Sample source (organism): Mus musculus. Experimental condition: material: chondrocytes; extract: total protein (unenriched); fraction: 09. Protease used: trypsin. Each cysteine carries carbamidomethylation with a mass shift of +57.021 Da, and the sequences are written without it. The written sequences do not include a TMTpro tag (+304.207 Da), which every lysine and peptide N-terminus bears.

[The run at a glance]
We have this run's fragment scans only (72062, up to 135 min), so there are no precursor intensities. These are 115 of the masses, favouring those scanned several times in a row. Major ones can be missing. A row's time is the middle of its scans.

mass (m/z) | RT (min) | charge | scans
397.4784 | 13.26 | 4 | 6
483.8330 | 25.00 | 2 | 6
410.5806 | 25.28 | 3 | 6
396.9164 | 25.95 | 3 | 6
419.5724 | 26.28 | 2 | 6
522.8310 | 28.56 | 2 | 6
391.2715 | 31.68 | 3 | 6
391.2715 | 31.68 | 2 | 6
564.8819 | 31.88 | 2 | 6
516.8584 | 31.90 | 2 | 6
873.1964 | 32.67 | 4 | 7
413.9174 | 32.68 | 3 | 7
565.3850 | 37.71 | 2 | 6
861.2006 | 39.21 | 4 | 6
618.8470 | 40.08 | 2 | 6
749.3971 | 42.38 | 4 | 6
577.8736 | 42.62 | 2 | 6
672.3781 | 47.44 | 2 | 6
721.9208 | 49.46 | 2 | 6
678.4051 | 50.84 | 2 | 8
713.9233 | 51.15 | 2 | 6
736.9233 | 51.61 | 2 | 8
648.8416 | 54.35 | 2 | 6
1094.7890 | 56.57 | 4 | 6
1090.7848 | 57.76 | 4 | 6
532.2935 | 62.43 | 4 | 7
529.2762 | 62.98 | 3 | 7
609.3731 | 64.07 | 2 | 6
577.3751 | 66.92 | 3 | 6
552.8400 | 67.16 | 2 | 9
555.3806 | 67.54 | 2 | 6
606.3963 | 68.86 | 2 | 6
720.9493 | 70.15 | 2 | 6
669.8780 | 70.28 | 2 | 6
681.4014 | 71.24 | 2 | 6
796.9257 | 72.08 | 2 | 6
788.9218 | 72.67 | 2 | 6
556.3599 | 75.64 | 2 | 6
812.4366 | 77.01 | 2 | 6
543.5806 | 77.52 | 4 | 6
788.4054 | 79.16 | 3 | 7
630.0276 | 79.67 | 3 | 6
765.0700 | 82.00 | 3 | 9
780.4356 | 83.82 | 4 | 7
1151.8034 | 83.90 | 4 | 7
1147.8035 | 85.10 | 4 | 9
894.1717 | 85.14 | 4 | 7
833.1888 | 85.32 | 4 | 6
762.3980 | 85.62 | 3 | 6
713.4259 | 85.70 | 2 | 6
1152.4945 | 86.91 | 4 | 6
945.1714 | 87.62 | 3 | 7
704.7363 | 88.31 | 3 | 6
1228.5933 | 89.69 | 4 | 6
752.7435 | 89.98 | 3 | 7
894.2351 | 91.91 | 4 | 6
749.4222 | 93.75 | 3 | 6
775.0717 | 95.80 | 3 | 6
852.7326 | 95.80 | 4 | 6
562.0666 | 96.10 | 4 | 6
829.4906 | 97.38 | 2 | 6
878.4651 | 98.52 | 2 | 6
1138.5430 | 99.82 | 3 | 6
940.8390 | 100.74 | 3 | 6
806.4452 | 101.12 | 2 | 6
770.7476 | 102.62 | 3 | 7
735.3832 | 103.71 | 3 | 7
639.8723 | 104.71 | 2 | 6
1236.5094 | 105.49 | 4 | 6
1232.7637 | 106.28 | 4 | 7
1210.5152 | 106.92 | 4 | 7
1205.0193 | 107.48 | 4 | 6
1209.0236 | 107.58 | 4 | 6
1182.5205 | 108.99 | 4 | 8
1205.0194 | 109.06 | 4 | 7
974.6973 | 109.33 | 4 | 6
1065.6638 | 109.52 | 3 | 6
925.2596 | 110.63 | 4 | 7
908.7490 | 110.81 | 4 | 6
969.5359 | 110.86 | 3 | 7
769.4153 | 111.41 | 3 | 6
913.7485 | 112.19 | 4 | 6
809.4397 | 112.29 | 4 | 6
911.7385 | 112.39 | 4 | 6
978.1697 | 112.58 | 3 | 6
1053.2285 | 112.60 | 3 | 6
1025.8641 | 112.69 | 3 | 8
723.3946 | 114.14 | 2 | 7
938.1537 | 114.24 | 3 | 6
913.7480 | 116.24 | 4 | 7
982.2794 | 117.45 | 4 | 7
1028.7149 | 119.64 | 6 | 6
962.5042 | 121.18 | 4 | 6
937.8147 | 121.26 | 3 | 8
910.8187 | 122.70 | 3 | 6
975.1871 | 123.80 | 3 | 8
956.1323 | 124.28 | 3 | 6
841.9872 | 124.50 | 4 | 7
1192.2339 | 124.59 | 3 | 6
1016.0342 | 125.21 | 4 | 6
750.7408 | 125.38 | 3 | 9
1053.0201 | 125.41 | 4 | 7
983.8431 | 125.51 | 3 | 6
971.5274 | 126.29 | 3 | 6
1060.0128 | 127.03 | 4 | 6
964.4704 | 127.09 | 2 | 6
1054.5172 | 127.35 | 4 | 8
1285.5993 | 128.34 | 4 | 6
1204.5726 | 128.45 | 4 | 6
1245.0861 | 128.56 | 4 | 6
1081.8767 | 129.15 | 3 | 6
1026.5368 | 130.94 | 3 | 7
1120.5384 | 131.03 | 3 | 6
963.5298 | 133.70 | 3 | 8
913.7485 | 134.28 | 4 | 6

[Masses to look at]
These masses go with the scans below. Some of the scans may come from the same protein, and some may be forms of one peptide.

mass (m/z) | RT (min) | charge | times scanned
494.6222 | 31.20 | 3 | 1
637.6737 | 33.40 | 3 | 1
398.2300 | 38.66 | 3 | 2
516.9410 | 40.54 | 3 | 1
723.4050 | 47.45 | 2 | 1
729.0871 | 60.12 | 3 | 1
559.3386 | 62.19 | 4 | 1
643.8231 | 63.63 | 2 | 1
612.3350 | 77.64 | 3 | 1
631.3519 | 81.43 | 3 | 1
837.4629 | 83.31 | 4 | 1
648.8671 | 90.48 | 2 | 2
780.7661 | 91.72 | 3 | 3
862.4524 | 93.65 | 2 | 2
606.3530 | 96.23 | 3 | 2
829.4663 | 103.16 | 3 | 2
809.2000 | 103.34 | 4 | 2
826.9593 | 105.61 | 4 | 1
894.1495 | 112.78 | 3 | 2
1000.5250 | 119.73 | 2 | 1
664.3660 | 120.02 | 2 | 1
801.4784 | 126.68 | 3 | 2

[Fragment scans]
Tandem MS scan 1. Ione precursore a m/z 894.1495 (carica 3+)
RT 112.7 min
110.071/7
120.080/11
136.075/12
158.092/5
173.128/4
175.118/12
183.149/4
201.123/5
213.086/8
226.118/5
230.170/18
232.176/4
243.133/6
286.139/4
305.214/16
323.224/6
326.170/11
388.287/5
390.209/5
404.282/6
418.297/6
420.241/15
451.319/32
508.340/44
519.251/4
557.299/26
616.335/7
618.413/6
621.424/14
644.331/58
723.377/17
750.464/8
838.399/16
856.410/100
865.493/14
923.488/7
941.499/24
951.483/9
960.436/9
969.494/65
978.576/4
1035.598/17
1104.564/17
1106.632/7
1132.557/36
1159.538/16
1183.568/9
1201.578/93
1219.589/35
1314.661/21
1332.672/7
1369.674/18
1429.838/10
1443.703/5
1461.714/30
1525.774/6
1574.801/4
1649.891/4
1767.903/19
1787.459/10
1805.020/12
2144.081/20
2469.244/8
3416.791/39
Best candidate: DHSPDLYSLELAGLDELGK (99%)
From: Renin receptor (Atp6ap2, Q9CYN9)
Annotated peaks:
110.071/7 imm(H)
120.080/11 ?
136.075/12 imm(Y)
158.092/5 ?
173.128/4 SL-CO internal
175.118/12 ?
183.149/4 ?
201.123/5 SL internal
213.086/8 PD internal
226.118/5 ?
230.170/18 ?
232.176/4 ?
243.133/6 LE internal
286.139/4 GLD internal
305.214/16 intact tag
323.224/6 ?
326.170/11 PDL internal
388.287/5 ?
390.209/5 ?
404.282/6 ?
418.297/6 ?
420.241/15 b1
451.319/32 y1
508.340/44 y2
519.251/4 ?
557.299/26 b2
616.335/7 a3
618.413/6 ?
621.424/14 y3
644.331/58 b3
723.377/17 b4-H2O
750.464/8 y4
838.399/16 b5-H2O
856.410/100 b5
865.493/14 y5
923.488/7 ?
941.499/24 a6
951.483/9 b6-H2O
960.436/9 ?
969.494/65 b6
978.576/4 y6
1035.598/17 y7
1104.564/17 a7
1106.632/7 y8
1132.557/36 b7
1159.538/16 ?
1183.568/9 ?
1201.578/93 b8-H2O
1219.589/35 b8
1314.661/21 b9-H2O
1332.672/7 b9
1369.674/18 ?
1429.838/10 ?
1443.703/5 b10-H2O
1461.714/30 b10
1525.774/6 ?
1574.801/4 b11
1649.891/4 ?
1767.903/19 ?
1787.459/10 ?
1805.020/12 ?
2144.081/20 ?
2469.244/8 ?
3416.791/39 ?
Probably mixed in: VLTLSERPLDFLDLERPLPTPQSEEQSR [z=4] - 175.118 (y1), 390.209 (y3), 519.251 (y4), 618.413 (b3), 960.436 (y8)

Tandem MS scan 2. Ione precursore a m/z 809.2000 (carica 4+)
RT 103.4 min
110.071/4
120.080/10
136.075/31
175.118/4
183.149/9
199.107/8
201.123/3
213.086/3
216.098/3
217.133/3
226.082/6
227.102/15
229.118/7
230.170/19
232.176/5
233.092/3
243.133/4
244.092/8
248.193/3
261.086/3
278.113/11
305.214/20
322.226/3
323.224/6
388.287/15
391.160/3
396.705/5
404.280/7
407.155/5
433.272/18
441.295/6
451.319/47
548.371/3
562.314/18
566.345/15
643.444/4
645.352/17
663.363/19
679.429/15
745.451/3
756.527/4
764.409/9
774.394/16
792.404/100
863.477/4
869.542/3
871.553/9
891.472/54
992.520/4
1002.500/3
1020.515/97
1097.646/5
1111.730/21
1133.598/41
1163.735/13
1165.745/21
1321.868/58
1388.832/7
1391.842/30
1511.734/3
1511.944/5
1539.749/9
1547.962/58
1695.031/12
Best candidate: QETEVELYNEFPEPIKLDK (99%)
From: Ras-related protein Rab-7a (Rab7a, P51150)
Annotated peaks:
110.071/4 ?
120.080/10 imm(F)
136.075/31 imm(Y)
175.118/4 ?
183.149/9 ?
199.107/8 PE-CO internal
201.123/3 EV-CO internal
213.086/3 ?
216.098/3 NE-CO internal
217.133/3 ?
226.082/6 NE-H2O internal
227.102/15 PE internal
229.118/7 EV internal
230.170/19 ?
232.176/5 ?
233.092/3 ?
243.133/4 EL internal
244.092/8 NE internal
248.193/3 ?
261.086/3 ?
278.113/11 YN internal
305.214/20 intact tag
322.226/3 ?
323.224/6 ?
388.287/15 ?
391.160/3 NEF internal
396.705/5 ?
404.280/7 ?
407.155/5 YNE internal
433.272/18 b1
441.295/6 y6^3
451.319/47 y1
548.371/3 ?
562.314/18 b2
566.345/15 y2
643.444/4 PIK internal
645.352/17 b3-H2O
663.363/19 b3
679.429/15 y3
745.451/3 ?
756.527/4 PIKL internal
764.409/9 a4
774.394/16 b4-H2O
792.404/100 b4
863.477/4 a5
869.542/3 PEPIK internal
871.553/9 PIKLD internal
891.472/54 b5
992.520/4 a6
1002.500/3 b6-H2O
1020.515/97 b6
1097.646/5 ?
1111.730/21 y4
1133.598/41 b7
1163.735/13 ?
1165.745/21 ?
1321.868/58 y6
1388.832/7 ?
1391.842/30 ?
1511.734/3 ?
1511.944/5 ?
1539.749/9 b10
1547.962/58 y8
1695.031/12 y9

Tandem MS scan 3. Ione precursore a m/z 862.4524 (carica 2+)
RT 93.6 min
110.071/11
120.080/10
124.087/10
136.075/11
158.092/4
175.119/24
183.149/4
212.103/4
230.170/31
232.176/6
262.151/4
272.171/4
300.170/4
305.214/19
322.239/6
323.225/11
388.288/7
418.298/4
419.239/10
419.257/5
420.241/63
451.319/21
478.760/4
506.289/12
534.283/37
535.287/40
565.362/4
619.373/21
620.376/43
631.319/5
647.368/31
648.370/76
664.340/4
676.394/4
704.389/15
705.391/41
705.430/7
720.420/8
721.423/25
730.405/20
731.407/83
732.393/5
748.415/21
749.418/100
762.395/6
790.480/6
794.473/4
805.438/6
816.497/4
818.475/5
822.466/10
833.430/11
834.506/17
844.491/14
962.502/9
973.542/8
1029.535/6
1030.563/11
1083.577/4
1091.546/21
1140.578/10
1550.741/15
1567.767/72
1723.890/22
Best candidate: NVDEAINFINDR (85%)
From: Aldehyde dehydrogenase family 3 member A2 (Aldh3a2, P47740)
Annotated peaks:
110.071/11 ?
120.080/10 imm(F)
124.087/10 ?
136.075/11 ?
158.092/4 y1-NH3
175.119/24 y1
183.149/4 ?
212.103/4 ?
230.170/31 ?
232.176/6 ?
262.151/4 ?
272.171/4 ?
300.170/4 ?
305.214/19 intact tag
322.239/6 ?
323.225/11 ?
388.288/7 ?
418.298/4 ?
419.239/10 ?
419.257/5 b1
420.241/63 ?
451.319/21 ?
478.760/4 ?
506.289/12 ?
534.283/37 ?
535.287/40 ?
565.362/4 ?
619.373/21 ?
620.376/43 ?
631.319/5 ?
647.368/31 ?
648.370/76 ?
664.340/4 y5
676.394/4 ?
704.389/15 ?
705.391/41 ?
705.430/7 ?
720.420/8 ?
721.423/25 ?
730.405/20 ?
731.407/83 ?
732.393/5 ?
748.415/21 ?
749.418/100 ?
762.395/6 b4
790.480/6 ?
794.473/4 ?
805.438/6 a5
816.497/4 ?
818.475/5 ?
822.466/10 ?
833.430/11 b5
834.506/17 ?
844.491/14 ?
962.502/9 y8
973.542/8 ?
1029.535/6 ?
1030.563/11 ?
1083.577/4 ?
1091.546/21 y9
1140.578/10 ?
1550.741/15 ?
1567.767/72 ?
1723.890/22 prec

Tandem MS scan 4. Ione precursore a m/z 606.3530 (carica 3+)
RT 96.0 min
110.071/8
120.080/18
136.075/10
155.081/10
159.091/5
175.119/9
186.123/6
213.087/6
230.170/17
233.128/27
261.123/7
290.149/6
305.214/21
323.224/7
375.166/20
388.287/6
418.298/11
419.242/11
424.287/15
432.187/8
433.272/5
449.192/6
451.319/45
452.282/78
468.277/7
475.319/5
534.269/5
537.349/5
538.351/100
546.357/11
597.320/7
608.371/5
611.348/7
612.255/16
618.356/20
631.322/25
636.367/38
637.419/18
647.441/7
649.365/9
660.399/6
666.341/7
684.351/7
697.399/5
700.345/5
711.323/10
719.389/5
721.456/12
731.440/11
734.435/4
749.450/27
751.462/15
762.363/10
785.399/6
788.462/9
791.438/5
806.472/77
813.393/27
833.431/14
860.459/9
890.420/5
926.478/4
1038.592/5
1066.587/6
Best candidate: FPSLGPYNVSK (99%)
From: Dehydrogenase/reductase SDR family member 4 (Dhrs4, Q99LB2)
Annotated peaks:
110.071/8 ?
120.080/18 imm(F)
136.075/10 imm(Y)
155.081/10 GP internal
159.091/5 ?
175.119/9 ?
186.123/6 ?
213.087/6 ?
230.170/17 ?
233.128/27 PY-CO internal
261.123/7 PY internal
290.149/6 ?
305.214/21 intact tag
323.224/7 ?
375.166/20 PYN internal
388.287/6 ?
418.298/11 ?
419.242/11 ?
424.287/15 a1
432.187/8 GPYN internal
433.272/5 ?
449.192/6 ?
451.319/45 y1
452.282/78 b1
468.277/7 ?
475.319/5 ?
534.269/5 ?
537.349/5 ?
538.351/100 y2
546.357/11 ?
597.320/7 ?
608.371/5 a3
611.348/7 ?
612.255/16 ?
618.356/20 b3-H2O
631.322/25 ?
636.367/38 b3
637.419/18 y3
647.441/7 ?
649.365/9 ?
660.399/6 ?
666.341/7 ?
684.351/7 ?
697.399/5 ?
700.345/5 ?
711.323/10 ?
719.389/5 ?
721.456/12 a4
731.440/11 b4-H2O
734.435/4 y4-NH3
749.450/27 b4
751.462/15 y4
762.363/10 ?
785.399/6 ?
788.462/9 b5-H2O
791.438/5 ?
806.472/77 b5
813.393/27 ?
833.431/14 ?
860.459/9 ?
890.420/5 ?
926.478/4 ?
1038.592/5 a7
1066.587/6 b7

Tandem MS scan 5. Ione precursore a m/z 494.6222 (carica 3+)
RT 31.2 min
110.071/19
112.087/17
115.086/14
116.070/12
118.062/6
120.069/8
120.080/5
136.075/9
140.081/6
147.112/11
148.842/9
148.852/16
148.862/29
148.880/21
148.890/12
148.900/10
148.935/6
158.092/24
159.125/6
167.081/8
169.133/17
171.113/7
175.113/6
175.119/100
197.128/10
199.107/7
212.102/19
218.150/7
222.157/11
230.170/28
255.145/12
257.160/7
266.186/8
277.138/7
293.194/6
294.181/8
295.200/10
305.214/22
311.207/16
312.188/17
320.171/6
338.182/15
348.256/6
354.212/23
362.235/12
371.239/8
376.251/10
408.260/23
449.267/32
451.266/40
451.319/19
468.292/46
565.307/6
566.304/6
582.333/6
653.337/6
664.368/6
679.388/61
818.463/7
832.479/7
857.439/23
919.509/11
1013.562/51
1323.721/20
Best candidate: GSPTRPNPPVR (98%)
From: Dihydropyrimidinase-like 3 (Dpysl3, E9PWE8)
Annotated peaks:
110.071/19 ?
112.087/17 imm(R-NH3)
115.086/14 ?
116.070/12 ?
118.062/6 ?
120.069/8 ?
120.080/5 ?
136.075/9 ?
140.081/6 ?
147.112/11 ?
148.842/9 ?
148.852/16 ?
148.862/29 ?
148.880/21 ?
148.890/12 ?
148.900/10 ?
148.935/6 ?
158.092/24 y1-NH3
159.125/6 ?
167.081/8 ?
169.133/17 ?
171.113/7 ?
175.113/6 ?
175.119/100 y1
197.128/10 ?
199.107/7 ?
212.102/19 ?
218.150/7 ?
222.157/11 ?
230.170/28 ?
255.145/12 ?
257.160/7 y2-NH3
266.186/8 ?
277.138/7 ?
293.194/6 ?
294.181/8 PPV internal
295.200/10 ?
305.214/22 intact tag
311.207/16 ?
312.188/17 ?
320.171/6 ?
338.182/15 ?
348.256/6 ?
354.212/23 y3-NH3
362.235/12 b1
371.239/8 y3
376.251/10 ?
408.260/23 ?
449.267/32 b2
451.266/40 y4-NH3
451.319/19 ?
468.292/46 y4
565.307/6 y5-NH3
566.304/6 PTRPN internal
582.333/6 y5
653.337/6 ?
664.368/6 ?
679.388/61 y6
818.463/7 y7-NH3
832.479/7 ?
857.439/23 ?
919.509/11 y8-NH3
1013.562/51 ?
1323.721/20 ?

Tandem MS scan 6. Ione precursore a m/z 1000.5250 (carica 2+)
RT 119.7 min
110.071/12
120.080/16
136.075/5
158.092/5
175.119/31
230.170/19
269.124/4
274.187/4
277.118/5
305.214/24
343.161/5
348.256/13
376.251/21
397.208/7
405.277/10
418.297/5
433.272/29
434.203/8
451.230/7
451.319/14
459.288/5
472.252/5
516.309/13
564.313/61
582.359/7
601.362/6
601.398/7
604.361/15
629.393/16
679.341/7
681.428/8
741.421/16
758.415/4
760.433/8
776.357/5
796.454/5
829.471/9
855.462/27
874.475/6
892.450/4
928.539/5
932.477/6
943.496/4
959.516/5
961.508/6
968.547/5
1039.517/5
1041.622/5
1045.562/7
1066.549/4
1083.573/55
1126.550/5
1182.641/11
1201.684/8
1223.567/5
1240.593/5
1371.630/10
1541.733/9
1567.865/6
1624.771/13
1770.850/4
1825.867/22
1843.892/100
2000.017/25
Best candidate: unidentified

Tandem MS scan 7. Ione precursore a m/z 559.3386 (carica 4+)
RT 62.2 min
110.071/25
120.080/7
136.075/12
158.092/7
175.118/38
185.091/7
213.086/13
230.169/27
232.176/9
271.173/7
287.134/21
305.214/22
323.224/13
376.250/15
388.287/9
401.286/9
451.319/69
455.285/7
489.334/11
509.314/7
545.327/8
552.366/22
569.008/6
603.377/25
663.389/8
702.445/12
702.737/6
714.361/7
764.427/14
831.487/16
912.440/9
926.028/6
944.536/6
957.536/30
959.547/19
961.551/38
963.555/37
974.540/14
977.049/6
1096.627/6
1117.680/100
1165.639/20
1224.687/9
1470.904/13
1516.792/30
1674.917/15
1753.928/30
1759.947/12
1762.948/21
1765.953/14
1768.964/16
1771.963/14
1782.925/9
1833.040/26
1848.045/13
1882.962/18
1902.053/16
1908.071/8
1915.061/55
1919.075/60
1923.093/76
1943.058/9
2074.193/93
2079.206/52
Best candidate: GKDKEYAEIIR (90%)
From: Ubiquitin-conjugating enzyme E2 R2 (Ube2r2, Q6ZWZ2)
Annotated peaks:
110.071/25 ?
120.080/7 ?
136.075/12 imm(Y)
158.092/7 y1-NH3
175.118/38 y1
185.091/7 ?
213.086/13 ?
230.169/27 ?
232.176/9 ?
271.173/7 y2-NH3
287.134/21 ?
305.214/22 intact tag
323.224/13 ?
376.250/15 ?
388.287/9 ?
401.286/9 y3
451.319/69 ?
455.285/7 b3^2
489.334/11 ?
509.314/7 ?
545.327/8 b6^3
552.366/22 ?
569.008/6 b7^3
603.377/25 ?
663.389/8 y8^2
702.445/12 ?
702.737/6 ?
714.361/7 ?
764.427/14 y6
831.487/16 ?
912.440/9 ?
926.028/6 ?
944.536/6 ?
957.536/30 ?
959.547/19 ?
961.551/38 ?
963.555/37 ?
974.540/14 ?
977.049/6 ?
1096.627/6 ?
1117.680/100 ?
1165.639/20 ?
1224.687/9 ?
1470.904/13 b5
1516.792/30 ?
1674.917/15 ?
1753.928/30 ?
1759.947/12 ?
1762.948/21 ?
1765.953/14 ?
1768.964/16 ?
1771.963/14 ?
1782.925/9 ?
1833.040/26 ?
1848.045/13 ?
1882.962/18 ?
1902.053/16 ?
1908.071/8 ?
1915.061/55 ?
1919.075/60 ?
1923.093/76 ?
1943.058/9 ?
2074.193/93 ?
2079.206/52 ?

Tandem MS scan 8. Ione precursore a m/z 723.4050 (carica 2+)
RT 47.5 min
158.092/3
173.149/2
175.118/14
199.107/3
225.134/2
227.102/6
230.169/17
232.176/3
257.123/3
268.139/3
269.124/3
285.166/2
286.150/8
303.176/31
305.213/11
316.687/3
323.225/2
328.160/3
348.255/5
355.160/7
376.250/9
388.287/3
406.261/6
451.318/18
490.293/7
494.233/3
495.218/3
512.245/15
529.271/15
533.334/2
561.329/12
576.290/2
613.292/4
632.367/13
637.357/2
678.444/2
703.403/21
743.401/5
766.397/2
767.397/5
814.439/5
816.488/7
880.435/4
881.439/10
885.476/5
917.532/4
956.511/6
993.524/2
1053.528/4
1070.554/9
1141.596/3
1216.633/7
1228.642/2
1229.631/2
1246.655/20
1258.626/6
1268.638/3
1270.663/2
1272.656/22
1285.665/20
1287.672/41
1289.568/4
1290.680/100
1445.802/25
Best candidate: ANAAALTPEQR (99%)
From: Putative gag-pol protein (gag-pol, A0A346I7J8)
Annotated peaks:
158.092/3 y1-NH3
173.149/2 ?
175.118/14 y1
199.107/3 ?
225.134/2 ?
227.102/6 ?
230.169/17 ?
232.176/3 ?
257.123/3 NAA internal
268.139/3 ?
269.124/3 ?
285.166/2 y2-H2O
286.150/8 y2-NH3
303.176/31 y2
305.213/11 intact tag
316.687/3 ?
323.225/2 ?
328.160/3 NAAA internal
348.255/5 a1
355.160/7 PEQ internal
376.250/9 b1
388.287/3 ?
406.261/6 ?
451.318/18 ?
490.293/7 b2
494.233/3 ?
495.218/3 ?
512.245/15 y4-NH3
529.271/15 y4
533.334/2 a3
561.329/12 b3
576.290/2 ?
613.292/4 y5-NH3
632.367/13 b4
637.357/2 ?
678.444/2 ?
703.403/21 b5
743.401/5 y6
766.397/2 ?
767.397/5 ?
814.439/5 y7
816.488/7 b6
880.435/4 ?
881.439/10 ?
885.476/5 y8
917.532/4 b7
956.511/6 y9
993.524/2 ?
1053.528/4 y10-NH3
1070.554/9 y10
1141.596/3 ?
1216.633/7 ?
1228.642/2 ?
1229.631/2 ?
1246.655/20 ?
1258.626/6 ?
1268.638/3 ?
1270.663/2 ?
1272.656/22 ?
1285.665/20 ?
1287.672/41 ?
1289.568/4 ?
1290.680/100 ?
1445.802/25 prec

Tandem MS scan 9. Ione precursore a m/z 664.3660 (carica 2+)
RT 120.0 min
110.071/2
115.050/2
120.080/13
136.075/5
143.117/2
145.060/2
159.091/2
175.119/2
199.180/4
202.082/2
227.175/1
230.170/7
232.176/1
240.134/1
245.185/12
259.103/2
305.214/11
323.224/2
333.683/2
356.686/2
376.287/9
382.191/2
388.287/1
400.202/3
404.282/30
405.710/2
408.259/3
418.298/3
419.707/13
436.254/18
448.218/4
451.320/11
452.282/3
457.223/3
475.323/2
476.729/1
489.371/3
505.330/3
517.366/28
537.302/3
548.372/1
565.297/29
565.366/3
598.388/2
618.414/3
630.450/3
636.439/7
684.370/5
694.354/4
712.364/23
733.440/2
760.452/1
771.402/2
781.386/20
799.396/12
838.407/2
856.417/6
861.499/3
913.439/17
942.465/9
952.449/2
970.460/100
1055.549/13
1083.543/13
Best candidate: MEFSGGGLLL (99%)
From: ER membrane protein complex subunit 4 (Emc4, Q9CZX9)
Annotated peaks:
110.071/2 ?
115.050/2 GG internal
120.080/13 imm(F)
136.075/5 ?
143.117/2 ?
145.060/2 SG internal
159.091/2 ?
175.119/2 ?
199.180/4 ?
202.082/2 SGG internal
227.175/1 y2-H2O
230.170/7 ?
232.176/1 ?
240.134/1 ?
245.185/12 y2
259.103/2 SGGG internal
305.214/11 intact tag
323.224/2 ?
333.683/2 ?
356.686/2 ?
376.287/9 ?
382.191/2 ?
388.287/1 ?
400.202/3 ?
404.282/30 ?
405.710/2 ?
408.259/3 a1
418.298/3 ?
419.707/13 ?
436.254/18 b1
448.218/4 ?
451.320/11 ?
452.282/3 ?
457.223/3 ?
475.323/2 ?
476.729/1 ?
489.371/3 ?
505.330/3 ?
517.366/28 ?
537.302/3 a2
548.372/1 ?
565.297/29 b2
565.366/3 ?
598.388/2 ?
618.414/3 ?
630.450/3 ?
636.439/7 ?
684.370/5 a3
694.354/4 b3-H2O
712.364/23 b3
733.440/2 ?
760.452/1 ?
771.402/2 a4
781.386/20 b4-H2O
799.396/12 b4
838.407/2 b5-H2O
856.417/6 b5
861.499/3 ?
913.439/17 b6
942.465/9 a7
952.449/2 b7-H2O
970.460/100 b7
1055.549/13 a8
1083.543/13 b8

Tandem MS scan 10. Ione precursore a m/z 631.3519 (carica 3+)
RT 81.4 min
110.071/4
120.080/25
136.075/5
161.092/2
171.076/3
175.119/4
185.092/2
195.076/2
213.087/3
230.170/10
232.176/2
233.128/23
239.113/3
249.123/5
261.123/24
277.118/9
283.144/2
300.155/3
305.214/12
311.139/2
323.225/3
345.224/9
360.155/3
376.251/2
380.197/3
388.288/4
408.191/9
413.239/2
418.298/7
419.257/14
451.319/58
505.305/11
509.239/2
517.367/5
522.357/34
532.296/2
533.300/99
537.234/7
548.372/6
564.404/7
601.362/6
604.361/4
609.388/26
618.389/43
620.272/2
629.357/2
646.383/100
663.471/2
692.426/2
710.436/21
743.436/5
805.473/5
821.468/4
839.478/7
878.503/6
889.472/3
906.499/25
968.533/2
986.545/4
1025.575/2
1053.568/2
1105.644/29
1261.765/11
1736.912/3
Best candidate: NNIPYFETSAK (99%)
From: Ras-related protein Rab-7a (Rab7a, P51150)
Annotated peaks:
110.071/4 ?
120.080/25 imm(F)
136.075/5 imm(Y)
161.092/2 ?
171.076/3 ?
175.119/4 ?
185.092/2 ?
195.076/2 ?
213.087/3 ?
230.170/10 ?
232.176/2 ?
233.128/23 PY-CO internal
239.113/3 ?
249.123/5 FE-CO internal
261.123/24 PY internal
277.118/9 FE internal
283.144/2 YF-CO internal
300.155/3 ?
305.214/12 intact tag
311.139/2 YF internal
323.225/3 ?
345.224/9 ?
360.155/3 ?
376.251/2 ?
380.197/3 ?
388.288/4 ?
408.191/9 PYF internal
413.239/2 ?
418.298/7 ?
419.257/14 b1
451.319/58 y1
505.305/11 a2
509.239/2 ?
517.367/5 ?
522.357/34 y2
532.296/2 ?
533.300/99 b2
537.234/7 PYFE internal
548.372/6 ?
564.404/7 ?
601.362/6 ?
604.361/4 ?
609.388/26 y3
618.389/43 a3
620.272/2 ?
629.357/2 b3-NH3
646.383/100 b3
663.471/2 ?
692.426/2 y4-H2O
710.436/21 y4
743.436/5 b4
805.473/5 ?
821.468/4 y5-H2O
839.478/7 y5
878.503/6 a5
889.472/3 b5-NH3
906.499/25 b5
968.533/2 y6-H2O
986.545/4 y6
1025.575/2 a6
1053.568/2 b6
1105.644/29 ?
1261.765/11 ?
1736.912/3 ?

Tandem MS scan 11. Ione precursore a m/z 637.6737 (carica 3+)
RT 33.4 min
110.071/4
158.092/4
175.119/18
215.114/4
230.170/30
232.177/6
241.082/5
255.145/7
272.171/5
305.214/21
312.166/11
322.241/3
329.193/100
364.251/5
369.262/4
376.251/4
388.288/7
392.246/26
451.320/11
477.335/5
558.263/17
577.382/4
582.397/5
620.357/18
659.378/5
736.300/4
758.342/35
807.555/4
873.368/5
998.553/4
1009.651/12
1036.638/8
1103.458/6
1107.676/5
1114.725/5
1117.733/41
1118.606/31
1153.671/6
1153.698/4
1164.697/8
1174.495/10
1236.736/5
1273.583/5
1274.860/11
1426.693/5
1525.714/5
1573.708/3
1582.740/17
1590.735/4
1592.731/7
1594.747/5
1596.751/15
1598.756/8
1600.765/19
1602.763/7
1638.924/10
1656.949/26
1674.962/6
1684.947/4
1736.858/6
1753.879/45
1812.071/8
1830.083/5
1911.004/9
Best candidate: KATEDAEGGDGPR (99%)
From: Arginine/serine-rich protein PNISR (Pnisr, A2AJT4)
Annotated peaks:
110.071/4 ?
158.092/4 y1-NH3
175.119/18 y1
215.114/4 ?
230.170/30 ?
232.177/6 ?
241.082/5 ?
255.145/7 y2-NH3
272.171/5 y2
305.214/21 intact tag
312.166/11 y3-NH3
322.241/3 ?
329.193/100 y3
364.251/5 ?
369.262/4 b1^2
376.251/4 ?
388.288/7 ?
392.246/26 ?
451.320/11 ?
477.335/5 ?
558.263/17 y6
577.382/4 ?
582.397/5 ?
620.357/18 ?
659.378/5 ?
736.300/4 ?
758.342/35 y8
807.555/4 ?
873.368/5 y9
998.553/4 ?
1009.651/12 ?
1036.638/8 ?
1103.458/6 y11
1107.676/5 ?
1114.725/5 ?
1117.733/41 ?
1118.606/31 ?
1153.671/6 b5
1153.698/4 ?
1164.697/8 ?
1174.495/10 y12
1236.736/5 ?
1273.583/5 ?
1274.860/11 ?
1426.693/5 ?
1525.714/5 ?
1573.708/3 ?
1582.740/17 ?
1590.735/4 ?
1592.731/7 ?
1594.747/5 ?
1596.751/15 ?
1598.756/8 ?
1600.765/19 ?
1602.763/7 ?
1638.924/10 ?
1656.949/26 ?
1674.962/6 ?
1684.947/4 ?
1736.858/6 ?
1753.879/45 ?
1812.071/8 ?
1830.083/5 ?
1911.004/9 prec

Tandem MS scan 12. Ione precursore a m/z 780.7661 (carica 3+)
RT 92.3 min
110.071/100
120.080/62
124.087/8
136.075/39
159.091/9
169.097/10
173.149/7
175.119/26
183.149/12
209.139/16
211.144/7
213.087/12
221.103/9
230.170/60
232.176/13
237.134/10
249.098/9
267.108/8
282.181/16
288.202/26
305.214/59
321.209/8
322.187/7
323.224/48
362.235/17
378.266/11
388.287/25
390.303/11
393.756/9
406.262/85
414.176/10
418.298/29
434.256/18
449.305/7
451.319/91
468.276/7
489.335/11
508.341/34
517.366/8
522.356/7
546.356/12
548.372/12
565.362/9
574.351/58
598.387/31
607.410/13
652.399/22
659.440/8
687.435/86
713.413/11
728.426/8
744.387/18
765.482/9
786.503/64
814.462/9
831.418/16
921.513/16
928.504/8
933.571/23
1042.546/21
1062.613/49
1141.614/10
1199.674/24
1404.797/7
Best candidate: TPALVFEHVNNTDFK (99%)
From: Casein kinase II subunit alpha (Csnk2a1, Q60737)
Annotated peaks:
110.071/100 imm(H)
120.080/62 imm(F)
124.087/8 ?
136.075/39 ?
159.091/9 ?
169.097/10 PA internal
173.149/7 ?
175.119/26 ?
183.149/12 ?
209.139/16 HV-CO internal
211.144/7 ?
213.087/12 ?
221.103/9 ?
230.170/60 ?
232.176/13 ?
237.134/10 HV internal
249.098/9 EH-H2O internal
267.108/8 EH internal
282.181/16 PAL internal
288.202/26 ?
305.214/59 intact tag
321.209/8 ?
322.187/7 ?
323.224/48 ?
362.235/17 ?
378.266/11 a1
388.287/25 ?
390.303/11 ?
393.756/9 ?
406.262/85 b1
414.176/10 FEH internal
418.298/29 ?
434.256/18 ?
449.305/7 ?
451.319/91 y1
468.276/7 ?
489.335/11 ?
508.341/34 ?
517.366/8 ?
522.356/7 ?
546.356/12 a3
548.372/12 ?
565.362/9 ?
574.351/58 b3
598.387/31 y2
607.410/13 ?
652.399/22 ?
659.440/8 a4
687.435/86 b4
713.413/11 y3
728.426/8 ?
744.387/18 ?
765.482/9 ?
786.503/64 b5
814.462/9 y4
831.418/16 ?
921.513/16 ?
928.504/8 y5
933.571/23 b6
1042.546/21 y6
1062.613/49 b7
1141.614/10 y7
1199.674/24 b8
1404.797/7 ?

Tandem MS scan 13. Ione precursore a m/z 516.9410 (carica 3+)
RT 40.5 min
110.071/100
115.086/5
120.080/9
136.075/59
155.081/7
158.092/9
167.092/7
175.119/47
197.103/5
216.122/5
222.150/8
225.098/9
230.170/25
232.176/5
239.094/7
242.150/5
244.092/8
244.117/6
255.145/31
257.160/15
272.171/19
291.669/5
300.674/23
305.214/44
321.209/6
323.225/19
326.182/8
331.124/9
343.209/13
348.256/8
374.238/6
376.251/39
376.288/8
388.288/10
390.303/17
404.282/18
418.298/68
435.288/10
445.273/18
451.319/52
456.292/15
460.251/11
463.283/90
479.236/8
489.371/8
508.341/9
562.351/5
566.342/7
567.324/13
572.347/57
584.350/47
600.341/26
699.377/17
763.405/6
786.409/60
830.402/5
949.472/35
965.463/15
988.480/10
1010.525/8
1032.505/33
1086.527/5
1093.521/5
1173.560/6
Best candidate: ASHYSDQLAPR (99%)
From: Protein transport protein Sec16A (Sec16a, E9QAT4)
Annotated peaks:
110.071/100 imm(H)
115.086/5 ?
120.080/9 ?
136.075/59 imm(Y)
155.081/7 ?
158.092/9 y1-NH3
167.092/7 ?
175.119/47 y1
197.103/5 SH-CO internal
216.122/5 ?
222.150/8 ?
225.098/9 SH internal
230.170/25 ?
232.176/5 ?
239.094/7 ?
242.150/5 QL internal
244.092/8 DQ internal
244.117/6 ?
255.145/31 y2-NH3
257.160/15 ?
272.171/19 y2
291.669/5 b3-H2O^2
300.674/23 b3^2
305.214/44 intact tag
321.209/6 ?
323.225/19 ?
326.182/8 y3-NH3
331.124/9 SDQ internal
343.209/13 y3
348.256/8 a1
374.238/6 ?
376.251/39 b1
376.288/8 ?
388.288/10 ?
390.303/17 ?
404.282/18 ?
418.298/68 ?
435.288/10 a2
445.273/18 b2-H2O
451.319/52 ?
456.292/15 y4
460.251/11 ?
463.283/90 b2
479.236/8 ?
489.371/8 ?
508.341/9 ?
562.351/5 ?
566.342/7 ?
567.324/13 y5-NH3
572.347/57 a3
584.350/47 y5
600.341/26 b3
699.377/17 y6
763.405/6 b4
786.409/60 y7
830.402/5 ?
949.472/35 y8
965.463/15 b6
988.480/10 ?
1010.525/8 ?
1032.505/33 ?
1086.527/5 y9
1093.521/5 b7
1173.560/6 y10

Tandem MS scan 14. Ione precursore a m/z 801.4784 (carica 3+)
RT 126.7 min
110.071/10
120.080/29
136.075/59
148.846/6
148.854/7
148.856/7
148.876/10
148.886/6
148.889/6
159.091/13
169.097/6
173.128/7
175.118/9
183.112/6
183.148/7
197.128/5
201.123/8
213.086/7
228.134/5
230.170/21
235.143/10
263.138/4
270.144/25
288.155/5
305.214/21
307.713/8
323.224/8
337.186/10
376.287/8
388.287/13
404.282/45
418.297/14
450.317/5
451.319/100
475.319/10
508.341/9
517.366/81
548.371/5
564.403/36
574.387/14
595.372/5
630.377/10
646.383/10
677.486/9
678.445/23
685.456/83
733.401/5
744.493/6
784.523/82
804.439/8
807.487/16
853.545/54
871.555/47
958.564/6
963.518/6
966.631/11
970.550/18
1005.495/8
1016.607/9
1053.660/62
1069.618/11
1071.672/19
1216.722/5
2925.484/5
Best candidate: VIPAVSISYVVYENLK (99%)
From: Mitochondrial adenyl nucleotide antiporter SLC25A25 (Slc25a25, A2ASZ8)
Annotated peaks:
110.071/10 ?
120.080/29 ?
136.075/59 imm(Y)
148.846/6 ?
148.854/7 ?
148.856/7 ?
148.876/10 ?
148.886/6 ?
148.889/6 ?
159.091/13 ?
169.097/6 PA internal
173.128/7 SI-CO internal
175.118/9 ?
183.112/6 SI-H2O internal
183.148/7 ?
197.128/5 ?
201.123/8 SI internal
213.086/7 ?
228.134/5 NL internal
230.170/21 ?
235.143/10 YV-CO internal
263.138/4 YV internal
270.144/25 SIS-H2O internal
288.155/5 SIS internal
305.214/21 intact tag
307.713/8 ?
323.224/8 ?
337.186/10 ?
376.287/8 a1
388.287/13 ?
404.282/45 b1
418.297/14 ?
450.317/5 ?
451.319/100 y1
475.319/10 ?
508.341/9 ?
517.366/81 b2
548.371/5 ?
564.403/36 y2
574.387/14 ?
595.372/5 ?
630.377/10 ?
646.383/10 ?
677.486/9 ?
678.445/23 y3
685.456/83 b4
733.401/5 ?
744.493/6 ?
784.523/82 b5
804.439/8 ?
807.487/16 y4
853.545/54 b6-H2O
871.555/47 b6
958.564/6 ?
963.518/6 ?
966.631/11 b7-H2O
970.550/18 y5
1005.495/8 ?
1016.607/9 ?
1053.660/62 b8-H2O
1069.618/11 y6
1071.672/19 b8
1216.722/5 b9-H2O
2925.484/5 ?

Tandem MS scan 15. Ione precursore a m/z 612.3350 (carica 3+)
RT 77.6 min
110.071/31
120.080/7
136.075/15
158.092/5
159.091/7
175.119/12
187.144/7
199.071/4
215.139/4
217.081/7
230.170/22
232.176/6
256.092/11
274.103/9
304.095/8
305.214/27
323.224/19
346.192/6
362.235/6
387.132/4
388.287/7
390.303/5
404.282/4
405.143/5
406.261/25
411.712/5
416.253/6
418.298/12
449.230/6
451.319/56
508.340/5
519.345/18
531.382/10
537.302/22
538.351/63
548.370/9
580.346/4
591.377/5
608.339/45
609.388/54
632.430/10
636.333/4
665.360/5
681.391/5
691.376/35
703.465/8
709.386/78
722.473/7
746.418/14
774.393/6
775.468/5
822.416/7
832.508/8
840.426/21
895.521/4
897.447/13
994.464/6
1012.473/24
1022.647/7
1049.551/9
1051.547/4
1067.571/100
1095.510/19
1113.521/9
Best candidate: TMATMGDTLASK (99%)
From: Protein transport protein Sec16A (Sec16a, E9QAT4)
Annotated peaks:
110.071/31 ?
120.080/7 ?
136.075/15 ?
158.092/5 ?
159.091/7 ?
175.119/12 ?
187.144/7 TL-CO internal
199.071/4 DT-H2O internal
215.139/4 TL internal
217.081/7 DT internal
230.170/22 ?
232.176/6 ?
256.092/11 GDT-H2O internal
274.103/9 GDT internal
304.095/8 MGD internal
305.214/27 intact tag
323.224/19 ?
346.192/6 ?
362.235/6 ?
387.132/4 ?
388.287/7 ?
390.303/5 ?
404.282/4 ?
405.143/5 TMGD internal
406.261/25 b1
411.712/5 ?
416.253/6 ?
418.298/12 ?
449.230/6 ?
451.319/56 y1
508.340/5 ?
519.345/18 ?
531.382/10 ?
537.302/22 b2
538.351/63 y2
548.370/9 ?
580.346/4 a3
591.377/5 y3-H2O
608.339/45 b3
609.388/54 y3
632.430/10 ?
636.333/4 ?
665.360/5 ?
681.391/5 a4
691.376/35 b4-H2O
703.465/8 ?
709.386/78 b4
722.473/7 y4
746.418/14 ?
774.393/6 ?
775.468/5 ?
822.416/7 b5-H2O
832.508/8 ?
840.426/21 b5
895.521/4 ?
897.447/13 b6
994.464/6 b7-H2O
1012.473/24 b7
1022.647/7 ?
1049.551/9 ?
1051.547/4 ?
1067.571/100 ?
1095.510/19 b8-H2O
1113.521/9 b8

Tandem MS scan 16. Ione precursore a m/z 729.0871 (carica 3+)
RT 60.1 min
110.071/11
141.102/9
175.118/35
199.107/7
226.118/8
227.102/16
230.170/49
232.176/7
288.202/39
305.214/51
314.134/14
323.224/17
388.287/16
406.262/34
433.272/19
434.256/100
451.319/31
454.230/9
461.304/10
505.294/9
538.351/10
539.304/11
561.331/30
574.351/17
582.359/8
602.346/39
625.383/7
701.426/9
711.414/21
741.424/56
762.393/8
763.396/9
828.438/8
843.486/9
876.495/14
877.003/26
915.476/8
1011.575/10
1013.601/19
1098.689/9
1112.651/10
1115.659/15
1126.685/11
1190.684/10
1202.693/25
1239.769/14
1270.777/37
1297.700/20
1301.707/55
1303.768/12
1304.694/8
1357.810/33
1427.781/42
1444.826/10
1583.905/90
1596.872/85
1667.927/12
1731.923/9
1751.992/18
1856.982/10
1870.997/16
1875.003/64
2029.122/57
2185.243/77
Best candidate: EPAPESPKPAGVEIR (99%)
From: Dihydropyrimidinase-like 3 (Dpysl3, E9PWE8)
Annotated peaks:
110.071/11 ?
141.102/9 ?
175.118/35 y1
199.107/7 ?
226.118/8 PAG internal
227.102/16 ?
230.170/49 ?
232.176/7 ?
288.202/39 y2
305.214/51 intact tag
314.134/14 PES internal
323.224/17 ?
388.287/16 ?
406.262/34 a1
433.272/19 ?
434.256/100 b1
451.319/31 ?
454.230/9 PAGVE internal
461.304/10 ?
505.294/9 ?
538.351/10 ?
539.304/11 ?
561.331/30 ?
574.351/17 a3
582.359/8 ?
602.346/39 b3
625.383/7 ?
701.426/9 ?
711.414/21 ?
741.424/56 y7
762.393/8 ?
763.396/9 ?
828.438/8 b5
843.486/9 PESPK internal
876.495/14 y14^2
877.003/26 y14^2 13C
915.476/8 b6
1011.575/10 ?
1013.601/19 ?
1098.689/9 ?
1112.651/10 ?
1115.659/15 ?
1126.685/11 ?
1190.684/10 ?
1202.693/25 ?
1239.769/14 ?
1270.777/37 y9
1297.700/20 ?
1301.707/55 ?
1303.768/12 ?
1304.694/8 ?
1357.810/33 y10
1427.781/42 ?
1444.826/10 b8
1583.905/90 y12
1596.872/85 ?
1667.927/12 ?
1731.923/9 ?
1751.992/18 y14
1856.982/10 ?
1870.997/16 ?
1875.003/64 ?
2029.122/57 ?
2185.243/77 prec

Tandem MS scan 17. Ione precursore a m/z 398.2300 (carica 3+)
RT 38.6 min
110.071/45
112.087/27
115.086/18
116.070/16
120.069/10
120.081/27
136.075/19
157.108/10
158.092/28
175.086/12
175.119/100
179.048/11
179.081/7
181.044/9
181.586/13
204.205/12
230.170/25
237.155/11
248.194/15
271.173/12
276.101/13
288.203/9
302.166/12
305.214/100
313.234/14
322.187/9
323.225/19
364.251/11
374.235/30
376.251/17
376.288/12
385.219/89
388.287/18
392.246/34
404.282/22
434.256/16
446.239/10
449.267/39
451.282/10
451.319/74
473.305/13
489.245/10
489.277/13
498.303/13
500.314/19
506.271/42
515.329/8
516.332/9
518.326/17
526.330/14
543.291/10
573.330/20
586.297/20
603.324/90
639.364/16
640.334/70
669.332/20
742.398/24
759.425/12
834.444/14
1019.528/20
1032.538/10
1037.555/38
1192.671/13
Best candidate: ERPPSFR (98%)
From: Arginine/serine-rich protein PNISR (Pnisr, A2AJT4)
Annotated peaks:
110.071/45 ?
112.087/27 imm(R-NH3)
115.086/18 ?
116.070/16 ?
120.069/10 ?
120.081/27 imm(F)
136.075/19 ?
157.108/10 y1-H2O
158.092/28 y1-NH3
175.086/12 ?
175.119/100 y1
179.048/11 ?
179.081/7 ?
181.044/9 ?
181.586/13 ?
204.205/12 ?
230.170/25 ?
237.155/11 ?
248.194/15 ?
271.173/12 ?
276.101/13 ?
288.203/9 ?
302.166/12 y5^2
305.214/100 intact tag
313.234/14 ?
322.187/9 y2
323.225/19 ?
364.251/11 ?
374.235/30 ?
376.251/17 ?
376.288/12 ?
385.219/89 ?
388.287/18 ?
392.246/34 ?
404.282/22 ?
434.256/16 b1
446.239/10 ?
449.267/39 ?
451.282/10 ?
451.319/74 ?
473.305/13 ?
489.245/10 y4-NH3
489.277/13 ?
498.303/13 ?
500.314/19 ?
506.271/42 y4
515.329/8 ?
516.332/9 ?
518.326/17 ?
526.330/14 ?
543.291/10 ?
573.330/20 b2-NH3
586.297/20 y5-NH3
603.324/90 y5
639.364/16 ?
640.334/70 ?
669.332/20 ?
742.398/24 y6-NH3
759.425/12 y6
834.444/14 ?
1019.528/20 ?
1032.538/10 ?
1037.555/38 ?
1192.671/13 prec

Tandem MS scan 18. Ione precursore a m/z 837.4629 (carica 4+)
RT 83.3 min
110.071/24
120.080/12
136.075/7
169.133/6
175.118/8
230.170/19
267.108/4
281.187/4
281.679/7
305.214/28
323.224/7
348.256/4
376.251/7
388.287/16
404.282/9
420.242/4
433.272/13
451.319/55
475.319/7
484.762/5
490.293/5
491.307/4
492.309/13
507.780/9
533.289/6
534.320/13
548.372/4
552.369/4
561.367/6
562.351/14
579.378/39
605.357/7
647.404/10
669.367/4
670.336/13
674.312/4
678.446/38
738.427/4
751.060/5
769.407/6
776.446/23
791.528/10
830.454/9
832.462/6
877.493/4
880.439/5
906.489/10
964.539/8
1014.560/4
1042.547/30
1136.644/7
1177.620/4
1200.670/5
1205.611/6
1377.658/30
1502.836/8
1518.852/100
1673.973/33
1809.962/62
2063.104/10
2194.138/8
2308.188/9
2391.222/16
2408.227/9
Best candidate: QTLEEHYGDKPVGMGGTFIVQK (99%)
From: Ester hydrolase C11orf54 homolog (Q91V76)
Annotated peaks:
110.071/24 imm(H)
120.080/12 imm(F)
136.075/7 imm(Y)
169.133/6 ?
175.118/8 ?
230.170/19 ?
267.108/4 EH internal
281.187/4 ?
281.679/7 y2-NH3^2
305.214/28 intact tag
323.224/7 ?
348.256/4 ?
376.251/7 ?
388.287/16 ?
404.282/9 ?
420.242/4 ?
433.272/13 b1
451.319/55 y1
475.319/7 ?
484.762/5 ?
490.293/5 ?
491.307/4 ?
492.309/13 ?
507.780/9 ?
533.289/6 ?
534.320/13 b2
548.372/4 ?
552.369/4 ?
561.367/6 y2-H2O
562.351/14 y2-NH3
579.378/39 y2
605.357/7 GDK internal
647.404/10 b3
669.367/4 b12^3
670.336/13 ?
674.312/4 ?
678.446/38 y3
738.427/4 ?
751.060/5 b15^3
769.407/6 ?
776.446/23 b4
791.528/10 y4
830.454/9 ?
832.462/6 ?
877.493/4 ?
880.439/5 ?
906.489/10 ?
964.539/8 ?
1014.560/4 ?
1042.547/30 b6
1136.644/7 ?
1177.620/4 a7
1200.670/5 ?
1205.611/6 b7
1377.658/30 b9
1502.836/8 ?
1518.852/100 ?
1673.973/33 ?
1809.962/62 b10
2063.104/10 b13
2194.138/8 b14
2308.188/9 b16
2391.222/16 b17-H2O
2408.227/9 ?

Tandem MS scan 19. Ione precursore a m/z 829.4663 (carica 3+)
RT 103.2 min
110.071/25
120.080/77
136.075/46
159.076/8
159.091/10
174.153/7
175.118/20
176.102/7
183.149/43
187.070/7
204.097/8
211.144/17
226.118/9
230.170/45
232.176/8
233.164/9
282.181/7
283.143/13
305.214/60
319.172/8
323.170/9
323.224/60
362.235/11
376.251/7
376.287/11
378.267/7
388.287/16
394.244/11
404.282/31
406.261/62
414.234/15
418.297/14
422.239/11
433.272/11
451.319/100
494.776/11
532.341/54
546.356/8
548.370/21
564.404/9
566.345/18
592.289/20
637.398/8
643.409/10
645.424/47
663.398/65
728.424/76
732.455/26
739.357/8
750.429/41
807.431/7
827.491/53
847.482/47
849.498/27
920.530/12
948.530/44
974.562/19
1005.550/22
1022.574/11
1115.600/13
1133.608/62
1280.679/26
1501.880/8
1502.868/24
Best candidate: VQISDTGQFLGSVVSPDK as its M+1 isotope (99%)
From: Putative gag-pol protein (gag-pol, A0A346I7J8)
Annotated peaks:
110.071/25 ?
120.080/77 imm(F)
136.075/46 ?
159.076/8 TG internal
159.091/10 ?
174.153/7 ?
175.118/20 ?
176.102/7 ?
183.149/43 ?
187.070/7 ?
204.097/8 ?
211.144/17 ?
226.118/9 ?
230.170/45 ?
232.176/8 ?
233.164/9 ?
282.181/7 ?
283.143/13 ?
305.214/60 intact tag
319.172/8 ?
323.170/9 ?
323.224/60 ?
362.235/11 ?
376.251/7 ?
376.287/11 a1
378.267/7 ?
388.287/16 ?
394.244/11 ?
404.282/31 b1
406.261/62 ?
414.234/15 ?
418.297/14 ?
422.239/11 ?
433.272/11 ?
451.319/100 y1
494.776/11 ?
532.341/54 b2
546.356/8 ?
548.370/21 ?
564.404/9 ?
566.345/18 y2
592.289/20 ?
637.398/8 ?
643.409/10 ?
645.424/47 b3
663.398/65 y3
728.424/76 ?
732.455/26 b4
739.357/8 ?
750.429/41 y4
807.431/7 ?
827.491/53 ?
847.482/47 b5
849.498/27 y5
920.530/12 a6
948.530/44 b6
974.562/19 ?
1005.550/22 b7
1022.574/11 ?
1115.600/13 b8-H2O
1133.608/62 b8
1280.679/26 b9
1501.880/8 ?
1502.868/24 ?

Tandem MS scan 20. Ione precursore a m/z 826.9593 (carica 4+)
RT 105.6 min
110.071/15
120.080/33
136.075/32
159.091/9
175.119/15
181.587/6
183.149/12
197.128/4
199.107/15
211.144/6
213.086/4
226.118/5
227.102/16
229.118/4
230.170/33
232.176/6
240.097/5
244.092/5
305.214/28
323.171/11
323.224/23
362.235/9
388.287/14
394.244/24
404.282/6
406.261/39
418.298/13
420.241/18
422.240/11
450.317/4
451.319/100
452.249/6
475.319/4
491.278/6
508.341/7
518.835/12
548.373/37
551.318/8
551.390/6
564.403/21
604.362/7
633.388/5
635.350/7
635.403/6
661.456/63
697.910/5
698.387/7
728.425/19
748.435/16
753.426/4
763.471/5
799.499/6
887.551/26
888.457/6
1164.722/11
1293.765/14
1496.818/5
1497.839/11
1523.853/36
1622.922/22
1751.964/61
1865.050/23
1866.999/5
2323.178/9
Best candidate: N(deam)ALKQETEVELYNEFPEPIK (99%)
From: Ras-related protein Rab-7a (Rab7a, P51150)
Annotated peaks:
110.071/15 ?
120.080/33 imm(F)
136.075/32 imm(Y)
159.091/9 ?
175.119/15 ?
181.587/6 ?
183.149/12 PI-CO internal
197.128/4 ?
199.107/15 PE-CO internal
211.144/6 PI internal
213.086/4 ?
226.118/5 ?
227.102/16 PE internal
229.118/4 EV internal
230.170/33 ?
232.176/6 ?
240.097/5 ?
244.092/5 NE internal
305.214/28 intact tag
323.171/11 ?
323.224/23 ?
362.235/9 ?
388.287/14 ?
394.244/24 ?
404.282/6 ?
406.261/39 ?
418.298/13 ?
420.241/18 b1
422.240/11 ?
450.317/4 ?
451.319/100 y1
452.249/6 ?
475.319/4 ?
491.278/6 b2
508.341/7 ?
518.835/12 b4^2
548.373/37 ?
551.318/8 ?
551.390/6 ?
564.403/21 y2
604.362/7 b3
633.388/5 ?
635.350/7 ?
635.403/6 ?
661.456/63 y3
697.910/5 b7^2
698.387/7 ?
728.425/19 ?
748.435/16 ?
753.426/4 b8-H2O^2
763.471/5 ?
799.499/6 ?
887.551/26 y5
888.457/6 ?
1164.722/11 b5
1293.765/14 b6
1496.818/5 ?
1497.839/11 ?
1523.853/36 b8
1622.922/22 b9
1751.964/61 b10
1865.050/23 b11
1866.999/5 ?
2323.178/9 ?

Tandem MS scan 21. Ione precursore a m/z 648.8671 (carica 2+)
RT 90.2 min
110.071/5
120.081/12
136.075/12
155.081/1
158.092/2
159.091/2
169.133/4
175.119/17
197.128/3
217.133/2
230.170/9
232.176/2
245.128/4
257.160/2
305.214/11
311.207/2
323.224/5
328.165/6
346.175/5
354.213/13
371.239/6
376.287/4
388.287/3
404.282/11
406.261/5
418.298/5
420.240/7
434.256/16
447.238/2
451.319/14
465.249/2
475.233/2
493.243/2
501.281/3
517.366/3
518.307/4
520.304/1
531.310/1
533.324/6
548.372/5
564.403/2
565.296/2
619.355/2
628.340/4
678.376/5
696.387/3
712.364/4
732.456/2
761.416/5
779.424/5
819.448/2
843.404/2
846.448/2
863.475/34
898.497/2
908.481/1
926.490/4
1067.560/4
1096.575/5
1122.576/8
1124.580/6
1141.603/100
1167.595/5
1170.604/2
Best candidate: EPFTFPVR (99%)
From: Ester hydrolase C11orf54 homolog (Q91V76)
Annotated peaks:
110.071/5 ?
120.081/12 imm(F)
136.075/12 ?
155.081/1 ?
158.092/2 y1-NH3
159.091/2 ?
169.133/4 ?
175.119/17 y1
197.128/3 ?
217.133/2 ?
230.170/9 ?
232.176/2 ?
245.128/4 ?
257.160/2 y2-NH3
305.214/11 intact tag
311.207/2 ?
323.224/5 ?
328.165/6 PFT-H2O internal
346.175/5 PFT internal
354.213/13 y3-NH3
371.239/6 y3
376.287/4 ?
388.287/3 ?
404.282/11 ?
406.261/5 a1
418.298/5 ?
420.240/7 ?
434.256/16 b1
447.238/2 ?
451.319/14 ?
465.249/2 ?
475.233/2 ?
493.243/2 PFTF internal
501.281/3 y4-NH3
517.366/3 ?
518.307/4 y4
520.304/1 ?
531.310/1 b2
533.324/6 ?
548.372/5 ?
564.403/2 ?
565.296/2 ?
619.355/2 y5
628.340/4 ?
678.376/5 b3
696.387/3 ?
712.364/4 ?
732.456/2 ?
761.416/5 b4-H2O
779.424/5 b4
819.448/2 ?
843.404/2 ?
846.448/2 y7-NH3
863.475/34 y7
898.497/2 a5
908.481/1 b5-H2O
926.490/4 b5
1067.560/4 ?
1096.575/5 ?
1122.576/8 ?
1124.580/6 ?
1141.603/100 ?
1167.595/5 ?
1170.604/2 ?

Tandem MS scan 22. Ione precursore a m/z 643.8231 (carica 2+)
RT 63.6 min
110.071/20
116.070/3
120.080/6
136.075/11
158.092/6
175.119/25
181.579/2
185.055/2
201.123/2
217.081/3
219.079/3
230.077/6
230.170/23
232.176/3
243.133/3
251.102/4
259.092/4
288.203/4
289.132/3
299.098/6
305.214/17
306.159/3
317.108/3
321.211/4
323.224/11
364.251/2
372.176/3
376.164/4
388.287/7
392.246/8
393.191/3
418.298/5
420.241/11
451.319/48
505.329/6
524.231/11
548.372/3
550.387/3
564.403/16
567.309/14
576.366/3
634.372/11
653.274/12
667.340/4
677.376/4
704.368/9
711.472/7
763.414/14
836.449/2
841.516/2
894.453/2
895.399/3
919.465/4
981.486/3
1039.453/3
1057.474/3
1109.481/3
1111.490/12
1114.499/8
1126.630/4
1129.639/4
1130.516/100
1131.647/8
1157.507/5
Best candidate: SLEEMSMR (99%)
From: Unconventional myosin-XVIIIa (Myo18a, Q9JMH9)
Annotated peaks:
110.071/20 ?
116.070/3 ?
120.080/6 ?
136.075/11 ?
158.092/6 y1-NH3
175.119/25 y1
181.579/2 ?
185.055/2 ?
201.123/2 ?
217.081/3 ?
219.079/3 ?
230.077/6 ?
230.170/23 ?
232.176/3 ?
243.133/3 ?
251.102/4 ?
259.092/4 ?
288.203/4 ?
289.132/3 y2-NH3
299.098/6 ?
305.214/17 intact tag
306.159/3 y2
317.108/3 ?
321.211/4 ?
323.224/11 ?
364.251/2 a1
372.176/3 LEE internal
376.164/4 y3-NH3
388.287/7 ?
392.246/8 b1
393.191/3 y3
418.298/5 ?
420.241/11 ?
451.319/48 ?
505.329/6 b2
524.231/11 y4
548.372/3 ?
550.387/3 ?
564.403/16 ?
567.309/14 ?
576.366/3 ?
634.372/11 b3
653.274/12 y5
667.340/4 ?
677.376/4 ?
704.368/9 ?
711.472/7 ?
763.414/14 b4
836.449/2 ?
841.516/2 ?
894.453/2 b5
895.399/3 y7
919.465/4 ?
981.486/3 b6
1039.453/3 ?
1057.474/3 ?
1109.481/3 ?
1111.490/12 ?
1114.499/8 ?
1126.630/4 ?
1129.639/4 ?
1130.516/100 ?
1131.647/8 ?
1157.507/5 ?

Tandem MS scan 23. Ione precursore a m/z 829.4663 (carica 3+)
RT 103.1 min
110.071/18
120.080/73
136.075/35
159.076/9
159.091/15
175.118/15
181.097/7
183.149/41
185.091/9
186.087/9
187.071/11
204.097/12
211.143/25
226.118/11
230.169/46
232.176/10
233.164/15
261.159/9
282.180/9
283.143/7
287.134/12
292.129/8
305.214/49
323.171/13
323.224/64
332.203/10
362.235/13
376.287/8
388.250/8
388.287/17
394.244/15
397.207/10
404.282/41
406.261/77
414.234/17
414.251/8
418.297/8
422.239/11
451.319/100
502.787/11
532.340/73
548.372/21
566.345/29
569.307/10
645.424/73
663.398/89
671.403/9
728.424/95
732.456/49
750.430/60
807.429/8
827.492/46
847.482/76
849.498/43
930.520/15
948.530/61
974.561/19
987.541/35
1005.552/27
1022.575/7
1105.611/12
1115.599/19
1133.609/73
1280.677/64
Best candidate: VQISDTGQFLGSVVSPDK as its M+1 isotope (99%)
From: Putative gag-pol protein (gag-pol, A0A346I7J8)
Annotated peaks:
110.071/18 ?
120.080/73 imm(F)
136.075/35 ?
159.076/9 TG internal
159.091/15 ?
175.118/15 ?
181.097/7 ?
183.149/41 ?
185.091/9 SP internal
186.087/9 GQ internal
187.071/11 ?
204.097/12 ?
211.143/25 ?
226.118/11 ?
230.169/46 ?
232.176/10 ?
233.164/15 FL-CO internal
261.159/9 FL internal
282.180/9 ?
283.143/7 ?
287.134/12 TGQ internal
292.129/8 ?
305.214/49 intact tag
323.171/13 ?
323.224/64 ?
332.203/10 y3^2
362.235/13 ?
376.287/8 a1
388.250/8 ?
388.287/17 ?
394.244/15 ?
397.207/10 ?
404.282/41 b1
406.261/77 ?
414.234/17 ?
414.251/8 ?
418.297/8 ?
422.239/11 ?
451.319/100 y1
502.787/11 ?
532.340/73 b2
548.372/21 ?
566.345/29 y2
569.307/10 ?
645.424/73 b3
663.398/89 y3
671.403/9 ?
728.424/95 ?
732.456/49 b4
750.430/60 y4
807.429/8 ?
827.492/46 ?
847.482/76 b5
849.498/43 y5
930.520/15 b6-H2O
948.530/61 b6
974.561/19 ?
987.541/35 b7-H2O
1005.552/27 b7
1022.575/7 ?
1105.611/12 a8
1115.599/19 b8-H2O
1133.609/73 b8
1280.677/64 b9

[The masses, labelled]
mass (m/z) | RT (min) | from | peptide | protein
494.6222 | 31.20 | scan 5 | GSPTRPNPPVR | Dpysl3
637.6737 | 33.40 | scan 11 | KATEDAEGGDGPR | Pnisr
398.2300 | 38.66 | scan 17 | ERPPSFR | Pnisr
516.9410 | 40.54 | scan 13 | ASHYSDQLAPR | Sec16a
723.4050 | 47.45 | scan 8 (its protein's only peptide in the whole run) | ANAAALTPEQR | gag-pol (rests on one peptide)
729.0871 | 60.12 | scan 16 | EPAPESPKPAGVEIR | Dpysl3
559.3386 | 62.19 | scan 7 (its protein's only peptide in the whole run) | GKDKEYAEIIR | Ube2r2 (rests on one peptide)
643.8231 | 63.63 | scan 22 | SLEEMSMR | Myo18a
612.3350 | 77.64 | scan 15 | TMATMGDTLASK | Sec16a
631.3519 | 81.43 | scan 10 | NNIPYFETSAK | Rab7a
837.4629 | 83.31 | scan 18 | QTLEEHYGDKPVGMGGTFIVQK | Ester hydrolase C11orf54 homolog (Q91V76)
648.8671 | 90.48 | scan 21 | EPFTFPVR | Ester hydrolase C11orf54 homolog (Q91V76)
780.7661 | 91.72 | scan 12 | TPALVFEHVNNTDFK | Csnk2a1
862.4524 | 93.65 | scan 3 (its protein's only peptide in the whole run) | NVDEAINFINDR | Aldh3a2 (rests on one peptide)
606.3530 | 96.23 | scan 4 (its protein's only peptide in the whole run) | FPSLGPYNVSK | Dhrs4 (rests on one peptide)
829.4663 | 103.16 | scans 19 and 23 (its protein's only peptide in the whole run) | VQISDTGQFLGSVVSPDK as its M+1 isotope | gag-pol (rests on one peptide)
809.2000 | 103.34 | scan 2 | QETEVELYNEFPEPIKLDK | Rab7a
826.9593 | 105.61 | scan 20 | N(deam)ALKQETEVELYNEFPEPIK | Rab7a
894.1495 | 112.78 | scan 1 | DHSPDLYSLELAGLDELGK | Atp6ap2
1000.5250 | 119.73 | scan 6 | unassigned | -
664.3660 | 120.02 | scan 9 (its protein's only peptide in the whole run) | MEFSGGGLLL | Emc4 (rests on one peptide)
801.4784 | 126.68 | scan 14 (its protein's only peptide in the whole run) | VIPAVSISYVVYENLK | Slc25a25 (rests on one peptide)

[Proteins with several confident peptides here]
- Scans 2, 10 and 20: 3 peptides of Ras-related protein Rab-7a (Rab7a, P51150). These scans cover residues 147-157 and 172-194 of its 207 residues.
- Scans 5 and 16: 2 peptides of Dihydropyrimidinase-like 3 (Dpysl3, E9PWE8). These scans cover residues 96-110 and 634-644 of its 683 residues.
- Scans 8, 19 and 23: 2 peptides of Putative gag-pol protein (gag-pol, A0A346I7J8). These scans cover residues 292-302 and 399-416 of its 1067 residues.
- Scans 11 and 17: 2 peptides of Arginine/serine-rich protein PNISR (Pnisr, A2AJT4). These scans cover residues 200-206 and 269-281 of its 805 residues.
- Scans 13 and 15: 2 peptides of Protein transport protein Sec16A (Sec16a, E9QAT4). These scans cover residues 1241-1251 and 1737-1748 of its 2357 residues.
- Scans 18 and 21: 2 peptides of Ester hydrolase C11orf54 homolog (Q91V76). These scans cover residues 44-51 and 190-211 of its 315 residues.